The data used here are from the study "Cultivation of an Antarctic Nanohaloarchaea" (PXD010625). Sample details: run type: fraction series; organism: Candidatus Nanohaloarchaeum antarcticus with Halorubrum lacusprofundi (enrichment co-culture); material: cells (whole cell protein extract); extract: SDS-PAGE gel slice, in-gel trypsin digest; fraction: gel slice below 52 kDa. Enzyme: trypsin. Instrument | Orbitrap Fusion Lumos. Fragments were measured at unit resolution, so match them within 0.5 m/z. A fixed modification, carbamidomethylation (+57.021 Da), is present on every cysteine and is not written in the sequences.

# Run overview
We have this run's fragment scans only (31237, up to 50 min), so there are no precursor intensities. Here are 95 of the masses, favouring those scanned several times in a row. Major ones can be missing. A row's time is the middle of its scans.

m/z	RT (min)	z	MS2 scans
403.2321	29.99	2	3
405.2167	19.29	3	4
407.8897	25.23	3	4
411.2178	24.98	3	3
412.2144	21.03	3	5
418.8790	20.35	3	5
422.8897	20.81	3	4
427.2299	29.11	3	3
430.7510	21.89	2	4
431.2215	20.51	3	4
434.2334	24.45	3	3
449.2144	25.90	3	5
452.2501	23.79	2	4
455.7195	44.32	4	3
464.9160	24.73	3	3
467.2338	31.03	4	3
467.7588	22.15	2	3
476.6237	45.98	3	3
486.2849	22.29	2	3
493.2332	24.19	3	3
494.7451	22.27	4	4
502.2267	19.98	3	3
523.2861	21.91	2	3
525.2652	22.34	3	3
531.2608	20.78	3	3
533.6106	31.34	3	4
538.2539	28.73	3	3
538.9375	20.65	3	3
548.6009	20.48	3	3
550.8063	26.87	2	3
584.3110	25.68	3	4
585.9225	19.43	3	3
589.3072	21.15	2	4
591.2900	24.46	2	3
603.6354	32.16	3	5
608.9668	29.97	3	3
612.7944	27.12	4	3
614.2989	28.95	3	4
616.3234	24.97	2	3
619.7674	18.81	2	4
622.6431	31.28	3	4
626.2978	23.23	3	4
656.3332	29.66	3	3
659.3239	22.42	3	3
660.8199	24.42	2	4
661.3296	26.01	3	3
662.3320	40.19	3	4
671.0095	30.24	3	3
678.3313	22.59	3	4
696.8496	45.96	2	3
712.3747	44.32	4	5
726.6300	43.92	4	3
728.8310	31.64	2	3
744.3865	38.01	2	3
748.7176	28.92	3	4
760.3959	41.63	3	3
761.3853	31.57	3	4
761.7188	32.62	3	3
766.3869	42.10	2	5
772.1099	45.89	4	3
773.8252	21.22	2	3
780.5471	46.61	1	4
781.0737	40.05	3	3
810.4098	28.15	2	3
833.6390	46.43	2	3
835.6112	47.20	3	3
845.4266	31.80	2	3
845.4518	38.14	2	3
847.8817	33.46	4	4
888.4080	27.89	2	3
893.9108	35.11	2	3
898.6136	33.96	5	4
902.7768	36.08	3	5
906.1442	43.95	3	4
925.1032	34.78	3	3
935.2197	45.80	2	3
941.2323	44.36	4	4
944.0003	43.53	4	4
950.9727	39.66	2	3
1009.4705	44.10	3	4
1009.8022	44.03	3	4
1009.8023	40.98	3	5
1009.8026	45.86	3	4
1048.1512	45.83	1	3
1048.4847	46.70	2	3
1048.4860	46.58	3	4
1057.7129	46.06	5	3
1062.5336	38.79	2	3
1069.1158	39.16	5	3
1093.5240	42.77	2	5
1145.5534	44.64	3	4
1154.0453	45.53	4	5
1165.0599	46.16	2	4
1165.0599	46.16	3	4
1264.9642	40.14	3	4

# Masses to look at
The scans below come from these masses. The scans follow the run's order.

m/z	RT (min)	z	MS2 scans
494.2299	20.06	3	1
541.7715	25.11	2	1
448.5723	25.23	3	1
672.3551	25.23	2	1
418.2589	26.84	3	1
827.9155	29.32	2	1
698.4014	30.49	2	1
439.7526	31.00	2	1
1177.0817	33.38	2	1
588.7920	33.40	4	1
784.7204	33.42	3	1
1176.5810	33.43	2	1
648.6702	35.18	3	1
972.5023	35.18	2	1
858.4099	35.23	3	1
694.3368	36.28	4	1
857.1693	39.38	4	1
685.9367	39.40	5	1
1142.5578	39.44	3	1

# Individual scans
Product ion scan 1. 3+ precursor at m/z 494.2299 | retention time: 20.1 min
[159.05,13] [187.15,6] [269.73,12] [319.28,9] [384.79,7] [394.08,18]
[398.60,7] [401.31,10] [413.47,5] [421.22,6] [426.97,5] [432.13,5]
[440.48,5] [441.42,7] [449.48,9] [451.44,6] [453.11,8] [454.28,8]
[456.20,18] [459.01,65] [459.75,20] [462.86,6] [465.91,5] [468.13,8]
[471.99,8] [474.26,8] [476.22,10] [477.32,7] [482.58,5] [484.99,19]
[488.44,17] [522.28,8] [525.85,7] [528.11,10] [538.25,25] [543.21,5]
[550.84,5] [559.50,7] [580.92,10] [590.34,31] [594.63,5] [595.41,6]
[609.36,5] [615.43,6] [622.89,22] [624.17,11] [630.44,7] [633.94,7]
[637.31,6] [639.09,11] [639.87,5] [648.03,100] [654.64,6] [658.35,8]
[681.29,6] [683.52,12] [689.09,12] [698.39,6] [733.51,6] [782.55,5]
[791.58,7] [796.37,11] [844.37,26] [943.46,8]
Putative peptide: DADAREGEVHRPE, probable
Assigned peaks: 159.05 is a2 | 187.15 is b2 | 319.28 is y5++ | 394.08 is y10+++ | 401.31 is y3 | 456.20 is y12+++ | 488.44 is p-H2O+++ | 538.25 is y4 | 590.34 is y10++ | 637.31 is y5 | 648.03 is y11++ | 683.52 is y12++ | 844.37 is b8 | 943.46 is b9

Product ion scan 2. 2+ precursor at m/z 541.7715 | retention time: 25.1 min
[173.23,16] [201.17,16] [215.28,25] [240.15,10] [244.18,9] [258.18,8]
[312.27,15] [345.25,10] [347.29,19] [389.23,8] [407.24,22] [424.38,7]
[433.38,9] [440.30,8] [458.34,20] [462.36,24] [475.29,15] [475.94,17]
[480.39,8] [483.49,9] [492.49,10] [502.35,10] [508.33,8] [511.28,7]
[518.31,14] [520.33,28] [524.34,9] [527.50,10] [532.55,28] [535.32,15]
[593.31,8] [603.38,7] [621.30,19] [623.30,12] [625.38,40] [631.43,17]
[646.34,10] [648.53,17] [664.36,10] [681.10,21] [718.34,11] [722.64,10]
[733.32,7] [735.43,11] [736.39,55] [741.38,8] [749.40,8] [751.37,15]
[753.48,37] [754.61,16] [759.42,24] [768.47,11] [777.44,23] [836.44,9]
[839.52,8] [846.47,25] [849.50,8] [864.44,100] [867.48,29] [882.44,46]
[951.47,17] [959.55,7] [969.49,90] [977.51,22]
Putative peptide: LSEQYDKIS, secure
Assigned peaks: 173.23 is a2 | 201.17 is b2 | 312.27 is b3-H2O | 347.29 is y3 | 440.30 is b4-H2O | 458.34 is b4 | 462.36 is y4 | 593.31 is a5 | 603.38 is b5-H2O | 621.30 is b5 | 625.38 is y5 | 718.34 is b6-H2O | 735.43 is y6-H2O | 736.39 is b6 | 753.48 is y6 | 754.61 is y6 iso1 | 836.44 is a7 | 846.47 is b7-H2O | 864.44 is b7 | 882.44 is y7 | 951.47 is y8-H2O | 959.55 is b8-H2O | 969.49 is y8 | 977.51 is b8

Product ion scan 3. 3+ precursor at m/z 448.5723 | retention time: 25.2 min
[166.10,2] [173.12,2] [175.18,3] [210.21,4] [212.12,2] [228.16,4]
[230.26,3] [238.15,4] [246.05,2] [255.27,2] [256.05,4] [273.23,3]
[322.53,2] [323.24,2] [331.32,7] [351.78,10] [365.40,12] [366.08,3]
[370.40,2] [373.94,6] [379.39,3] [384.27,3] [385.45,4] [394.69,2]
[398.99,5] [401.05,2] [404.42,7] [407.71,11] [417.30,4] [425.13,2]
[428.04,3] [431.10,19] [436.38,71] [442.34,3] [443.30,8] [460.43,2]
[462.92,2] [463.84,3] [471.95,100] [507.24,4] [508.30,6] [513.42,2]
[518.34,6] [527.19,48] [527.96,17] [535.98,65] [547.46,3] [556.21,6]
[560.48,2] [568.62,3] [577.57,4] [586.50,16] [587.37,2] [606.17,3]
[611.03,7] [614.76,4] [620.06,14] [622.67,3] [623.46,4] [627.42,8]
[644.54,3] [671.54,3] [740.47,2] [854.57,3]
Putative peptide: DGTQAGGLALERR, secure
Assigned peaks: 173.12 is b2 | 175.18 is y1 | 331.32 is y2 | 351.78 is y10-H2O+++ | 379.39 is y6++ | 407.71 is y7++ | 436.38 is y8++ | 471.95 is y9++ | 535.98 is y10++ | 586.50 is y11++ | 627.42 is y5-NH3

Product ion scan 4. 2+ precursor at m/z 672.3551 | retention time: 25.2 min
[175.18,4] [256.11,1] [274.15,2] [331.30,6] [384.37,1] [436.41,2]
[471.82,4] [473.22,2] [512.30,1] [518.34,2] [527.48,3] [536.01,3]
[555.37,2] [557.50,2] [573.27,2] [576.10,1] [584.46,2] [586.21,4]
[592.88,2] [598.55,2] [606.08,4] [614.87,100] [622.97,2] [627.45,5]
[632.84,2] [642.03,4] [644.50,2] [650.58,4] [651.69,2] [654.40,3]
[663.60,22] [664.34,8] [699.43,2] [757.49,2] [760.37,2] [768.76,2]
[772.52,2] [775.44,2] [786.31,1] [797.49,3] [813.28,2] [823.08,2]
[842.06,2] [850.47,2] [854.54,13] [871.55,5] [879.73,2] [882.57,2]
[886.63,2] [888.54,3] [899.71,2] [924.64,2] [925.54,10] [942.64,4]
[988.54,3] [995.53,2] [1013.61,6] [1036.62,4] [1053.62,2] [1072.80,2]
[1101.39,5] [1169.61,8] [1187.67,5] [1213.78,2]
Same neutral mass as scan 3, in a different charge state and at about the same time. Shared peaks include that scan's y1, y2, y9++ and y10++.
Putative peptide: DGTQAGGLALERR, secure
Assigned peaks: 175.18 is y1 | 331.30 is y2 | 471.82 is y9++ | 536.01 is y10++ | 555.37 is y4-H2O | 573.27 is y4 | 614.87 is y12++ | 627.45 is y5-NH3 | 644.50 is y5 | 663.60 is p-H2O++ | 797.49 is y7-NH3 | 854.54 is y8-NH3 | 871.55 is y8 | 924.64 is y9-H2O | 925.54 is y9-NH3 | 942.64 is y9 | 1013.61 is b11 | 1169.61 is b12

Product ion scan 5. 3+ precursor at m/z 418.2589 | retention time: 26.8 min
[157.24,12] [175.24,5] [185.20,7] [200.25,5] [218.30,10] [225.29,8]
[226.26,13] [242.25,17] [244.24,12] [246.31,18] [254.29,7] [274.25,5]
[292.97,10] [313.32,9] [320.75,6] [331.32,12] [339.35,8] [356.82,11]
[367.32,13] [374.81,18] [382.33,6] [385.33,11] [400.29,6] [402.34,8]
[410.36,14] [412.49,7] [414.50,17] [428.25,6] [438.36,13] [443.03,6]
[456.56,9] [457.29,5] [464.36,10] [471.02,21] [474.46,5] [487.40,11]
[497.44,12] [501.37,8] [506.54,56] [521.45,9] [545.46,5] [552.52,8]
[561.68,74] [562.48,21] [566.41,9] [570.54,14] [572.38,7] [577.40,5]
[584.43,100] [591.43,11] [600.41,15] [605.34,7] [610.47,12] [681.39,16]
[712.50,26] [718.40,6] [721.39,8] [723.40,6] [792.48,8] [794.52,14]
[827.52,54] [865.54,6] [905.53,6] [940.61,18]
Putative peptide: IQALDKPGVLAK, secure
Assigned peaks: 200.25 is y2-H2O | 218.30 is y2 | 242.25 is b2 | 244.24 is y5++ | 292.97 is y6++ | 313.32 is b3 or y3-H2O | 331.32 is y3 | 356.82 is y7++ | 374.81 is b7-H2O++ or y11-H2O+++ | 414.50 is y8++ | 471.02 is y9++ | 487.40 is y5 | 506.54 is y10++ | 570.54 is y11++ | 584.43 is y6 | 712.50 is y7 | 827.52 is y8 | 905.53 is b9-NH3 | 940.61 is y9

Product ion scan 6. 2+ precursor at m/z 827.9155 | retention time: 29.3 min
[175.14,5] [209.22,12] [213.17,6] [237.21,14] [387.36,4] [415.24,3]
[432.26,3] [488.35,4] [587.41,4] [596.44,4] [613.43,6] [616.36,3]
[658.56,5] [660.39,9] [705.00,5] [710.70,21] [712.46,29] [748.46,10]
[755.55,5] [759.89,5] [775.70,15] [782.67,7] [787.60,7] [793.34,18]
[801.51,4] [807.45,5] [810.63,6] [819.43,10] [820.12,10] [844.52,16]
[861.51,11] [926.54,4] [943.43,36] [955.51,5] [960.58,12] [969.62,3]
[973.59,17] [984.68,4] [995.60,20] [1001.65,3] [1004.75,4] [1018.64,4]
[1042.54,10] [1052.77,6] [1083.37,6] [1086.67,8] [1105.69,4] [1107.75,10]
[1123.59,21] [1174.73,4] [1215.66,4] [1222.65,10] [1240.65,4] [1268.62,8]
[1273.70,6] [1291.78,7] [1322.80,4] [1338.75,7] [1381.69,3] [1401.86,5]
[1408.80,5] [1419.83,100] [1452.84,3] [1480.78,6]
Putative peptide: CRDVEPADVPEIVR, secure
Assigned peaks: 175.14 is y1 | 387.36 is y3 | 415.24 is b3-NH3 | 432.26 is b3 | 596.44 is y5-NH3 | 613.43 is y5 | 660.39 is b5 | 712.46 is y6 | 926.54 is b8-NH3 | 943.43 is b8 | 995.60 is y9 | 1042.54 is b9 | 1240.65 is a11 | 1268.62 is b11 | 1338.75 is y12 | 1381.69 is b12 | 1452.84 is a13 | 1480.78 is b13

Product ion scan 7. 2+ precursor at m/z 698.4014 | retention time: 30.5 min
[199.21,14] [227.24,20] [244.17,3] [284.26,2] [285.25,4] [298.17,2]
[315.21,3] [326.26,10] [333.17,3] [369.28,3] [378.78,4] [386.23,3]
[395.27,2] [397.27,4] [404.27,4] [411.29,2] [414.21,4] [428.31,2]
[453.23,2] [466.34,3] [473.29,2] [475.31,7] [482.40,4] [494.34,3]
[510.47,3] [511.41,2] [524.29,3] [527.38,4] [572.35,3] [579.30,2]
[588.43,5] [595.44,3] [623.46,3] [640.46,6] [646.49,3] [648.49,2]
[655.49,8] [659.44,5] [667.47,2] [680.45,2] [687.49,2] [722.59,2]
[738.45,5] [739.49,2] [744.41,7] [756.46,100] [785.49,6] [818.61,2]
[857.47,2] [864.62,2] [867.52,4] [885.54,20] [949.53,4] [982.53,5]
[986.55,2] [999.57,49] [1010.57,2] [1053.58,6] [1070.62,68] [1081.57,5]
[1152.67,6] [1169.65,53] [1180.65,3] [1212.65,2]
Putative peptide: LIVANEPALAAGTR, secure
Assigned peaks: 199.21 is a2 | 227.24 is b2 | 315.21 is y3-H2O | 326.26 is b3 | 333.17 is y3 | 369.28 is a4 | 378.78 is y8++ | 386.23 is y4-H2O | 397.27 is b4 | 404.27 is y4 | 475.31 is y5 | 494.34 is b5-NH3 | 588.43 is y6 | 623.46 is b6-NH3 | 640.46 is b6 | 659.44 is y7 | 738.45 is y8-H2O | 756.46 is y8 | 867.52 is y9-H2O | 885.54 is y9 | 982.53 is y10-NH3 | 999.57 is y10 | 1053.58 is y11-NH3 | 1070.62 is y11 | 1152.67 is y12-NH3 | 1169.65 is y12

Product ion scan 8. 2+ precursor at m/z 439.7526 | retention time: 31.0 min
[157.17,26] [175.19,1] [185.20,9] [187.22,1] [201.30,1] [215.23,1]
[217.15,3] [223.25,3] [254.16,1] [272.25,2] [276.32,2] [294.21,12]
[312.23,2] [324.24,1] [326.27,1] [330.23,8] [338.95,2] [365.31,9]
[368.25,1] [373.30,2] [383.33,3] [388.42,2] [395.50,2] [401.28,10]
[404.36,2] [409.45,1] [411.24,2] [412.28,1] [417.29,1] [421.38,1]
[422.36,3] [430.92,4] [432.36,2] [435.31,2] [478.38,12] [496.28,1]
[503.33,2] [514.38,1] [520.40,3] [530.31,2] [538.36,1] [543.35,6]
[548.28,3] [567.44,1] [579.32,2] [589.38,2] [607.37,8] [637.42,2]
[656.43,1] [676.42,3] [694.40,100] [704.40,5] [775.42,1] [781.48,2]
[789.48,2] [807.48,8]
Putative peptide: ALSELAFK, secure
Assigned peaks: 157.17 is a2 | 185.20 is b2 | 294.21 is y2 | 365.31 is y3 | 383.33 is b4-H2O | 401.28 is b4 | 430.92 is p-H2O++ | 478.38 is y4 | 607.37 is y5 | 676.42 is y6-H2O | 694.40 is y6 | 704.40 is a7 | 789.48 is y7-H2O | 807.48 is y7

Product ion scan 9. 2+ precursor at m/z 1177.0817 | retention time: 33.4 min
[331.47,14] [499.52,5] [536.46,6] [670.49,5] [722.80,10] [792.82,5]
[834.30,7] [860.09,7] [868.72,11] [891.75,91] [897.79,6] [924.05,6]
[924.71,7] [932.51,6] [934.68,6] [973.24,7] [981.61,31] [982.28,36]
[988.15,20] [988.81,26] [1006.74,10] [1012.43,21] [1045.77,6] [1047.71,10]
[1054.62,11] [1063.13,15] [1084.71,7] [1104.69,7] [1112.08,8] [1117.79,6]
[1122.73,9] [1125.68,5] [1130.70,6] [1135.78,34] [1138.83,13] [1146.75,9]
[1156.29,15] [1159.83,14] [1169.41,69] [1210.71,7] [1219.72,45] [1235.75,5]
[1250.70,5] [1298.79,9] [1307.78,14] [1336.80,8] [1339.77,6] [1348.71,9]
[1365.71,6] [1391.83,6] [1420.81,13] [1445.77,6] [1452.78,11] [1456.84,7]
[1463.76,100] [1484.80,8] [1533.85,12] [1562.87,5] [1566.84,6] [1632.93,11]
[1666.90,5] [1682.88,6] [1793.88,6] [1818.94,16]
Putative peptide: IDLNDDTLLERWPTHSDPSK as its M+1 isotope, probable
Assigned peaks: 331.47 is y3 | 670.49 is y6 | 834.30 is y14++ | 868.72 is y8 | 891.75 is y15++ | 1054.62 is y9 | 1125.68 is b10-NH3 | 1210.71 is y10 | 1298.79 is b11 | 1339.77 is y11 | 1452.78 is y12 | 1456.84 is a12 | 1484.80 is b12 | 1666.90 is y14 | 1682.88 is b14

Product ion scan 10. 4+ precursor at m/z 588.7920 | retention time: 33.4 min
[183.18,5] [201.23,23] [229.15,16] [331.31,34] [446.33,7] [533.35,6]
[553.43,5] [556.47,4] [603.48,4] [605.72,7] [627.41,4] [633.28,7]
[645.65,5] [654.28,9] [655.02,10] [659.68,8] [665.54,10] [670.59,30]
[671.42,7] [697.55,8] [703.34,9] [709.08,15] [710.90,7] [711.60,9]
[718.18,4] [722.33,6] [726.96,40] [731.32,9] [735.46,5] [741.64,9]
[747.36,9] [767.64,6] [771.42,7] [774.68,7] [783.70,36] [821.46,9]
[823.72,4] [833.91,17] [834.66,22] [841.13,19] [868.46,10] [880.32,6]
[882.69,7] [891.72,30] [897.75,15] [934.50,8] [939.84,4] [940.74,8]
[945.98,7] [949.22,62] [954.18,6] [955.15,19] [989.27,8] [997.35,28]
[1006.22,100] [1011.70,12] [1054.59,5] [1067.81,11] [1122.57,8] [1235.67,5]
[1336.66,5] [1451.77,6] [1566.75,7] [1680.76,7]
Putative peptide: IDLNDDTLLERWPTHSDPSK, secure
Assigned peaks: 201.23 is a2 | 229.15 is b2 | 331.31 is y3 | 446.33 is y4 | 533.35 is y5 | 553.43 is b5-H2O | 556.47 is y14+++ | 605.72 is y10++ | 633.28 is y16+++ | 670.59 is y11++ or y6 | 709.08 is y18+++ | 726.96 is y12++ | 747.36 is y19+++ | 771.42 is y7 | 774.68 is y13-H2O++ | 783.70 is y13++ | 833.91 is y14++ | 868.46 is y8 | 891.72 is y15++ | 949.22 is y16++ | 954.18 is b16++ | 997.35 is y17-H2O++ or y17-NH3++ | 1006.22 is y17++ | 1011.70 is b17++ | 1054.59 is y9

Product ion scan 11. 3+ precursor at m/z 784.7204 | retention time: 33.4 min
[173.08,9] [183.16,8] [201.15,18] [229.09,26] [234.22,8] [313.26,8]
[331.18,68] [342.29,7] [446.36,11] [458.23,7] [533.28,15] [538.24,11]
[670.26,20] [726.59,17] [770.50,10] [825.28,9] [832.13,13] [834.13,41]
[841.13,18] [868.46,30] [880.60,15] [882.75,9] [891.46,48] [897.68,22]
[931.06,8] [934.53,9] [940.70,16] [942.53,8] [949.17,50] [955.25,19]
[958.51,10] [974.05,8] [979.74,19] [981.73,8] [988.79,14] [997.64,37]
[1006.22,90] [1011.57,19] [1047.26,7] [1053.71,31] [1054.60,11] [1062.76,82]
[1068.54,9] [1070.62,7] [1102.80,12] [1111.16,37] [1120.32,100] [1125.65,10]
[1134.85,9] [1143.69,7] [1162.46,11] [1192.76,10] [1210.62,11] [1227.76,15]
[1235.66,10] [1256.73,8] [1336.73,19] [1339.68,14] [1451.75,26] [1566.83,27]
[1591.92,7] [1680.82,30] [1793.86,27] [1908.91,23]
The same neutral mass as scan 10, at another charge and at about the same time. Shared peaks include that scan's y3, y4, y5, y8, y14++, y15++, y16++ and y17++.
Putative peptide: IDLNDDTLLERWPTHSDPSK, secure
Assigned peaks: 201.15 is a2 | 229.09 is b2 | 234.22 is y2 | 313.26 is y3-H2O | 331.18 is y3 | 342.29 is b3 | 446.36 is y4 | 533.28 is y5 | 670.26 is y6 | 834.13 is y14++ | 868.46 is y8 | 891.46 is y15++ | 949.17 is y16++ | 1006.22 is y17++ | 1011.57 is b17++ | 1053.71 is y18-H2O++ | 1062.76 is y18++ | 1111.16 is y19-H2O++ | 1120.32 is y19++ | 1210.62 is y10 | 1339.68 is y11

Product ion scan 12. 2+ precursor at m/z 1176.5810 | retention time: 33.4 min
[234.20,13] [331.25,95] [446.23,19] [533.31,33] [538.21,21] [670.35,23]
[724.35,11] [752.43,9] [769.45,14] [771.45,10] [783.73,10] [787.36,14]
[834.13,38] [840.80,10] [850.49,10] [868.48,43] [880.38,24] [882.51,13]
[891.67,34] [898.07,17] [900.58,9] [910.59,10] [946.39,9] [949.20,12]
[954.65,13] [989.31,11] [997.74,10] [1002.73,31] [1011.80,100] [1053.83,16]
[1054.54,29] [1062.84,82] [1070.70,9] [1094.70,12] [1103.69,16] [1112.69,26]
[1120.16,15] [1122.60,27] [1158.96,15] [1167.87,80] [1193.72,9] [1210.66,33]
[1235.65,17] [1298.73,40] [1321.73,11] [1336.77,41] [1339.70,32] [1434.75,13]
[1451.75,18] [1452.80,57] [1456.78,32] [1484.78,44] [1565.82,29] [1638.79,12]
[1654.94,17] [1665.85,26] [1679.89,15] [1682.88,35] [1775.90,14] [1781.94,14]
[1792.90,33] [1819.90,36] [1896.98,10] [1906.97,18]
The same neutral mass as scan 11, in a different charge state and at about the same time. Recurring here: scan 11's y8, y10, y11, y14++, y15++, y16++, y18++ and y19++.
Putative peptide: IDLNDDTLLERWPTHSDPSK, secure
Assigned peaks: 234.20 is y2 | 331.25 is y3 | 446.23 is y4 | 533.31 is y5 | 670.35 is y6 | 769.45 is b7-H2O | 771.45 is y7 | 783.73 is y13++ | 787.36 is b7 | 834.13 is y14++ | 850.49 is y8-H2O | 868.48 is y8 | 882.51 is b8-H2O | 891.67 is y15++ | 900.58 is b8 | 910.59 is b15++ | 949.20 is y16++ | 1011.80 is b17++ | 1054.54 is y9 | 1062.84 is y18++ | 1103.69 is b19++ | 1120.16 is y19++ | 1167.87 is p-H2O++ | 1193.72 is y10-NH3 | 1210.66 is y10 | 1298.73 is b11 | 1321.73 is y11-H2O | 1339.70 is y11 | 1434.75 is y12-H2O | 1452.80 is y12 | 1484.78 is b12 | 1565.82 is y13 | 1665.85 is b14-NH3 | 1682.88 is b14 | 1781.94 is y15 | 1819.90 is b15 | 1896.98 is y16 | 1906.97 is b16

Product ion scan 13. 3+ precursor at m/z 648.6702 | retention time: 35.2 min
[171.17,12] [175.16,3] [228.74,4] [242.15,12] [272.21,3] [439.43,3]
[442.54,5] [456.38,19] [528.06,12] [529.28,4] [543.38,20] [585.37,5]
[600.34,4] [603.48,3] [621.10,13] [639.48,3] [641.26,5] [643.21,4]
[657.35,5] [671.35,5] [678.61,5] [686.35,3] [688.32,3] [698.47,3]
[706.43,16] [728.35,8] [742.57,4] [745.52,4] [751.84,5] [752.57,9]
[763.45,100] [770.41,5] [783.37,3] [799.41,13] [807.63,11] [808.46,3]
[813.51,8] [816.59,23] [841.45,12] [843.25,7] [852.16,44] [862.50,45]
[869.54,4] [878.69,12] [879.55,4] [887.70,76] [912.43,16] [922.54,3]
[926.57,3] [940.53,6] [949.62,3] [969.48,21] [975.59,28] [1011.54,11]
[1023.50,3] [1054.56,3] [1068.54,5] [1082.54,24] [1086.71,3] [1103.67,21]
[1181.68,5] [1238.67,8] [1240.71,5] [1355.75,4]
Putative peptide: GLAAEFDHQLVGYSPLAR, secure
Assigned peaks: 171.17 is b2 | 175.16 is y1 | 228.74 is y4++ | 242.15 is b3 | 272.21 is y5++ | 456.38 is y4 | 543.38 is y5 | 621.10 is y11++ | 678.61 is y12++ | 686.35 is b7-H2O | 688.32 is y6-H2O | 706.43 is y6 | 751.84 is y13++ | 763.45 is y7 | 807.63 is y14-H2O++ | 813.51 is a8 | 816.59 is y14++ | 841.45 is b8 | 852.16 is y15++ | 862.50 is y8 | 878.69 is y16-H2O++ | 887.70 is y16++ | 969.48 is b9 | 975.59 is y9 | 1082.54 is b10 | 1103.67 is y10 | 1181.68 is b11 | 1238.67 is b12 | 1240.71 is y11 | 1355.75 is y12

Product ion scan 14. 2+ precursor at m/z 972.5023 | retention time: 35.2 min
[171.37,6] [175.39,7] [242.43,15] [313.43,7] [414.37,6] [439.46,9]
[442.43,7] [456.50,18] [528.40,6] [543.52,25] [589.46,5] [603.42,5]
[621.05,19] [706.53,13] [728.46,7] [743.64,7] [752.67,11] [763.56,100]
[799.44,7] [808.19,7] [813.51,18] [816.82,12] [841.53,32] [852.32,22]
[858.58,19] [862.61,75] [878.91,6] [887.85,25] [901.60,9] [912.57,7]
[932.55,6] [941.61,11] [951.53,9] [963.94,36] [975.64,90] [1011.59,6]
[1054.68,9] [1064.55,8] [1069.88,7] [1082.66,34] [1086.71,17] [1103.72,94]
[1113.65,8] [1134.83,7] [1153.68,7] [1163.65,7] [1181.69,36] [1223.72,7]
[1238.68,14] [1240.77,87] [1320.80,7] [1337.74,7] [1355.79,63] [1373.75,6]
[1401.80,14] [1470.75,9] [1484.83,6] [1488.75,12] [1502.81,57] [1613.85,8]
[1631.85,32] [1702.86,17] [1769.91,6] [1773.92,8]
Same neutral mass as scan 13, in a different charge state and at about the same time. The peaks in common include scan 13's y9, y10, y11, y11++, y12, y14++, y15++ and y16++.
Putative peptide: GLAAEFDHQLVGYSPLAR, secure
Assigned peaks: 175.39 is y1 | 242.43 is b3 | 313.43 is b4 | 414.37 is a5 | 439.46 is y4-NH3 | 442.43 is b5 | 456.50 is y4 | 543.52 is y5 | 589.46 is b6 | 621.05 is y11++ | 706.53 is y6 | 763.56 is y7 | 813.51 is a8 | 816.82 is y14++ | 841.53 is b8 | 852.32 is y15++ | 862.61 is y8 | 887.85 is y16++ | 941.61 is a9 | 951.53 is b9-H2O | 963.94 is p-H2O++ | 975.64 is y9 | 1054.68 is a10 | 1064.55 is b10-H2O | 1082.66 is b10 | 1086.71 is y10-NH3 | 1103.72 is y10 | 1153.68 is a11 | 1163.65 is b11-H2O | 1181.69 is b11 | 1223.72 is y11-NH3 | 1238.68 is b12 | 1240.77 is y11 | 1337.74 is y12-H2O | 1355.79 is y12 | 1373.75 is a13 | 1401.80 is b13 | 1470.75 is b14-H2O | 1484.83 is y13-H2O | 1488.75 is b14 | 1502.81 is y13 | 1613.85 is y14-H2O | 1631.85 is y14 | 1702.86 is y15 | 1769.91 is b17 | 1773.92 is y16

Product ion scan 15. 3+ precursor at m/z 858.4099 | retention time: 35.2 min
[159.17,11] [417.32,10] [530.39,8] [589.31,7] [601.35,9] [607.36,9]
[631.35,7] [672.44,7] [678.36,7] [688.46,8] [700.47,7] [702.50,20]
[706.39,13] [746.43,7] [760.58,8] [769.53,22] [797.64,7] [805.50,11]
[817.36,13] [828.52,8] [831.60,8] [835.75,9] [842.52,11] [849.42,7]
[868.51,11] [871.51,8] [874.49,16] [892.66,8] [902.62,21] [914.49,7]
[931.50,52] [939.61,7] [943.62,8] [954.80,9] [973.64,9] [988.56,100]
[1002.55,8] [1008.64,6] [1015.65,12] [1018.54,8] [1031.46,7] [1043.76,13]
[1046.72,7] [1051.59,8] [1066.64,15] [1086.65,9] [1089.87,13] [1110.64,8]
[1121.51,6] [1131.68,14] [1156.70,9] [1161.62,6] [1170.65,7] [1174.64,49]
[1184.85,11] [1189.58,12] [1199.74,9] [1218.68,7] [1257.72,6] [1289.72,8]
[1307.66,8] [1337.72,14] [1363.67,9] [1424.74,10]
Putative peptide: VYTDAGVVGTGESYWGGGDTAIIER, secure
Assigned peaks: 159.17 is imm(W) | 417.32 is y3 | 530.39 is y4 | 589.31 is b6-H2O | 601.35 is y5 | 607.36 is b6 | 678.36 is a7 | 688.46 is b7-H2O | 700.47 is b14++ | 702.50 is y6 | 706.39 is b7 | 805.50 is b8 | 817.36 is y7 | 874.49 is y8 | 914.49 is y9-NH3 | 931.50 is y9 | 988.56 is y10 | 1002.55 is b11-H2O | 1174.64 is y11 | 1218.68 is b13-H2O | 1337.72 is y12 | 1424.74 is y13

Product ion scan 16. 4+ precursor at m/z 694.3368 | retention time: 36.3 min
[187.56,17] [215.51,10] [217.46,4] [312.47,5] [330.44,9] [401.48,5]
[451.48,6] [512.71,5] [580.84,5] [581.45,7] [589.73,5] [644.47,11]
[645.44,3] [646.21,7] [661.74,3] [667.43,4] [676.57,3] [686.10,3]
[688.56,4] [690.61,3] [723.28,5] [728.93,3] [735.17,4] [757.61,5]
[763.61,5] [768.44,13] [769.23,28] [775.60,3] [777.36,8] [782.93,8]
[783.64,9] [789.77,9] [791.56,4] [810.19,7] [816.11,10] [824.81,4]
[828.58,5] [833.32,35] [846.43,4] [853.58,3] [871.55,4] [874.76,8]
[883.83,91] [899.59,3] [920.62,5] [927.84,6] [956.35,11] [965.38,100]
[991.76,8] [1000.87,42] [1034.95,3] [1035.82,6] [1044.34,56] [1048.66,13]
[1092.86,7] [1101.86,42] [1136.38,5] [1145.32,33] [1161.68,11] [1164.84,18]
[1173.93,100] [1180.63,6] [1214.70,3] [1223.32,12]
Putative peptide: ITDVGSDSAYTEFVEHSLTRDYLR, secure
Assigned peaks: 580.84 is y9++ | 768.44 is y12++ | 782.93 is y20+++ | 816.11 is y21+++ | 833.32 is y13++ | 846.43 is b9 | 874.76 is y14-H2O++ or y14-NH3++ | 883.83 is y14++ | 956.35 is y15-H2O++ or y15-NH3++ | 965.38 is y15++ | 991.76 is y16-H2O++ | 1000.87 is y16++ | 1044.34 is y17++ | 1101.86 is y18++ | 1145.32 is y19++ | 1164.84 is y20-H2O++ | 1173.93 is y20++ | 1223.32 is y21++

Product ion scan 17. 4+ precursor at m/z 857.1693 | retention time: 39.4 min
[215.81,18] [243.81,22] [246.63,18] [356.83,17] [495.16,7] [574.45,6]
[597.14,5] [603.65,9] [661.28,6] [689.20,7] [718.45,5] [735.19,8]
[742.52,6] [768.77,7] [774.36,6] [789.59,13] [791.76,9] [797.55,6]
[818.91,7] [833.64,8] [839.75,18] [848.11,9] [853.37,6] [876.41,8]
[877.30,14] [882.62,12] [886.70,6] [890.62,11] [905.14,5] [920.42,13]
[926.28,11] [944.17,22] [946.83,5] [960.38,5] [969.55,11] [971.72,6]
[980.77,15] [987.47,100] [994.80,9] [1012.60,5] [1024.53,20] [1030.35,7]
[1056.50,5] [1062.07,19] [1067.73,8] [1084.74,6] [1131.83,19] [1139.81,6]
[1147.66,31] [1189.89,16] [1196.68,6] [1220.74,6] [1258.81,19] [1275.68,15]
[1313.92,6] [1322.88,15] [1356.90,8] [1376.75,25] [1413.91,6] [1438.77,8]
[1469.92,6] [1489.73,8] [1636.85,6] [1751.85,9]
Putative peptide: EILIEAIEHDGFAHVDFLTQCPTWNKDAR, secure
Assigned peaks: 574.45 is y9++ | 603.65 is y5 | 689.20 is y11++ | 789.59 is y6 | 818.91 is y13++ | 876.41 is y14++ or y22-H2O+++ | 886.70 is b16-H2O++ | 890.62 is y7 | 926.28 is y15++ | 980.77 is y25-H2O+++ | 987.47 is y8 | 994.80 is y16++ | 1024.53 is y26+++ | 1030.35 is y17++ | 1062.07 is y27+++ | 1084.74 is b28+++ | 1147.66 is y9 | 1189.89 is y20++ | 1220.74 is b11 | 1275.68 is y10 | 1313.92 is y22-H2O++ | 1322.88 is y22++ | 1376.75 is y11 | 1438.77 is b13 | 1489.73 is y12 | 1636.85 is y13 | 1751.85 is y14

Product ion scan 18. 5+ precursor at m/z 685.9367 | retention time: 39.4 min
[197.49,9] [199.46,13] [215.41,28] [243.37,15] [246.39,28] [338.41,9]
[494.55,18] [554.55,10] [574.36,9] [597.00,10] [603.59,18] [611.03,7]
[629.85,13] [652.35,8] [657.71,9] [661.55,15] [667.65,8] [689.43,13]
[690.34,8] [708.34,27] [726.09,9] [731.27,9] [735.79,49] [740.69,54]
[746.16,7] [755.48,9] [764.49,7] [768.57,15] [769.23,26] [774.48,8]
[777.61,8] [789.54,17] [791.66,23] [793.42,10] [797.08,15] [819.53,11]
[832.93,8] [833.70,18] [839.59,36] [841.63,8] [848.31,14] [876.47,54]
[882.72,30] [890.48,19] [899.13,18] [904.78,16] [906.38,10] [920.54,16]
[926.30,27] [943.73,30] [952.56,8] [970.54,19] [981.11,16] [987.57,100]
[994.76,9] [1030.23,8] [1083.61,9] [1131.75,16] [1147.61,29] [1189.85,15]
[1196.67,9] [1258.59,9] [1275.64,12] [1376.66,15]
The same neutral mass as scan 17, in a different charge state and at about the same time. The peaks in common include that scan's y9, y9++, y10, y11, y15++, y16++, y17++ and y20++.
Putative peptide: EILIEAIEHDGFAHVDFLTQCPTWNKDAR, secure
Assigned peaks: 243.37 is b2 | 246.39 is y2 | 494.55 is y8++ | 574.36 is y9++ | 603.59 is y5 | 611.03 is b11++ | 764.49 is b7-H2O | 789.54 is y6 | 876.47 is y14++ | 890.48 is y7 | 926.30 is y15++ | 943.73 is y24+++ | 970.54 is y8-NH3 | 987.57 is y8 | 994.76 is y16++ | 1030.23 is y17++ | 1147.61 is y9 | 1189.85 is y20++ | 1275.64 is y10 | 1376.66 is y11

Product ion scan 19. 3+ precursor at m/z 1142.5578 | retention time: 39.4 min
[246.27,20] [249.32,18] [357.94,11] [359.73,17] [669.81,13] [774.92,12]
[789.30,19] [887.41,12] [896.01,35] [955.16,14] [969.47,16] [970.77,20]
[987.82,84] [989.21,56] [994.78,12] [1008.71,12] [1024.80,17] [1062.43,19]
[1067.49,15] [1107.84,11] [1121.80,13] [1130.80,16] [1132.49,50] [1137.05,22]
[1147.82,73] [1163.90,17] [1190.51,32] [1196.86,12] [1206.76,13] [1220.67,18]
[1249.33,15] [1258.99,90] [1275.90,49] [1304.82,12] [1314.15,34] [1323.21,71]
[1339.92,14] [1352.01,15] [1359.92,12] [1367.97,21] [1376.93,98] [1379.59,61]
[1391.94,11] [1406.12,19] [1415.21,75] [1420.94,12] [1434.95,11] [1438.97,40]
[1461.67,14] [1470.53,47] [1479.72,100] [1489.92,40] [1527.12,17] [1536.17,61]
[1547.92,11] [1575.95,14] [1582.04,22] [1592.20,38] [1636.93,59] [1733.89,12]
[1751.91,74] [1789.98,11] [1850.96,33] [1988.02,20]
The same neutral mass as scan 17, at another charge and at about the same time. The peaks in common include that scan's y8, y9, y10, y11, y12, y13, y14 and y16++.
Putative peptide: EILIEAIEHDGFAHVDFLTQCPTWNKDAR, secure
Assigned peaks: 246.27 is y2 | 669.81 is b6 | 969.47 is b17++ | 970.77 is y8-NH3 | 987.82 is y8 | 994.78 is y16++ | 1067.49 is b19-H2O++ | 1130.80 is y9-NH3 | 1132.49 is y19++ | 1147.82 is y9 | 1163.90 is b10 | 1249.33 is y21-H2O++ | 1275.90 is y10 | 1339.92 is a12 | 1359.92 is y11-NH3 | 1367.97 is b12 | 1376.93 is y11 | 1379.59 is y23++ | 1406.12 is y24-H2O++ | 1420.94 is b13-H2O | 1438.97 is b13 | 1470.53 is y25-H2O++ | 1489.92 is y12 | 1527.12 is y26-H2O++ | 1536.17 is y26++ | 1575.95 is b14 | 1582.04 is b27-H2O++ | 1592.20 is y27++ | 1636.93 is y13 | 1751.91 is y14 | 1789.98 is b16 | 1850.96 is y15 | 1988.02 is y16

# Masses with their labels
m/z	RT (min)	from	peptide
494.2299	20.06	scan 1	DADAREGEVHRPE
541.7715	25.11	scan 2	LSEQYDKIS
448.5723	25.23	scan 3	DGTQAGGLALERR
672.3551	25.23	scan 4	DGTQAGGLALERR
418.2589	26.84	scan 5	IQALDKPGVLAK
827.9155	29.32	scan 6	CRDVEPADVPEIVR
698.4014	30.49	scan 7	LIVANEPALAAGTR
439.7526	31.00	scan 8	ALSELAFK
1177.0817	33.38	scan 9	IDLNDDTLLERWPTHSDPSK as its M+1 isotope
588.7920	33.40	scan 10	IDLNDDTLLERWPTHSDPSK
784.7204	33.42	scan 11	IDLNDDTLLERWPTHSDPSK
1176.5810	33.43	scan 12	IDLNDDTLLERWPTHSDPSK
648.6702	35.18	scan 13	GLAAEFDHQLVGYSPLAR
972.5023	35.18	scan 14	GLAAEFDHQLVGYSPLAR
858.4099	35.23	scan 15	VYTDAGVVGTGESYWGGGDTAIIER
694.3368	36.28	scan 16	ITDVGSDSAYTEFVEHSLTRDYLR
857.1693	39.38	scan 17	EILIEAIEHDGFAHVDFLTQCPTWNKDAR
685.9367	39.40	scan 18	EILIEAIEHDGFAHVDFLTQCPTWNKDAR
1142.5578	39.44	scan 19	EILIEAIEHDGFAHVDFLTQCPTWNKDAR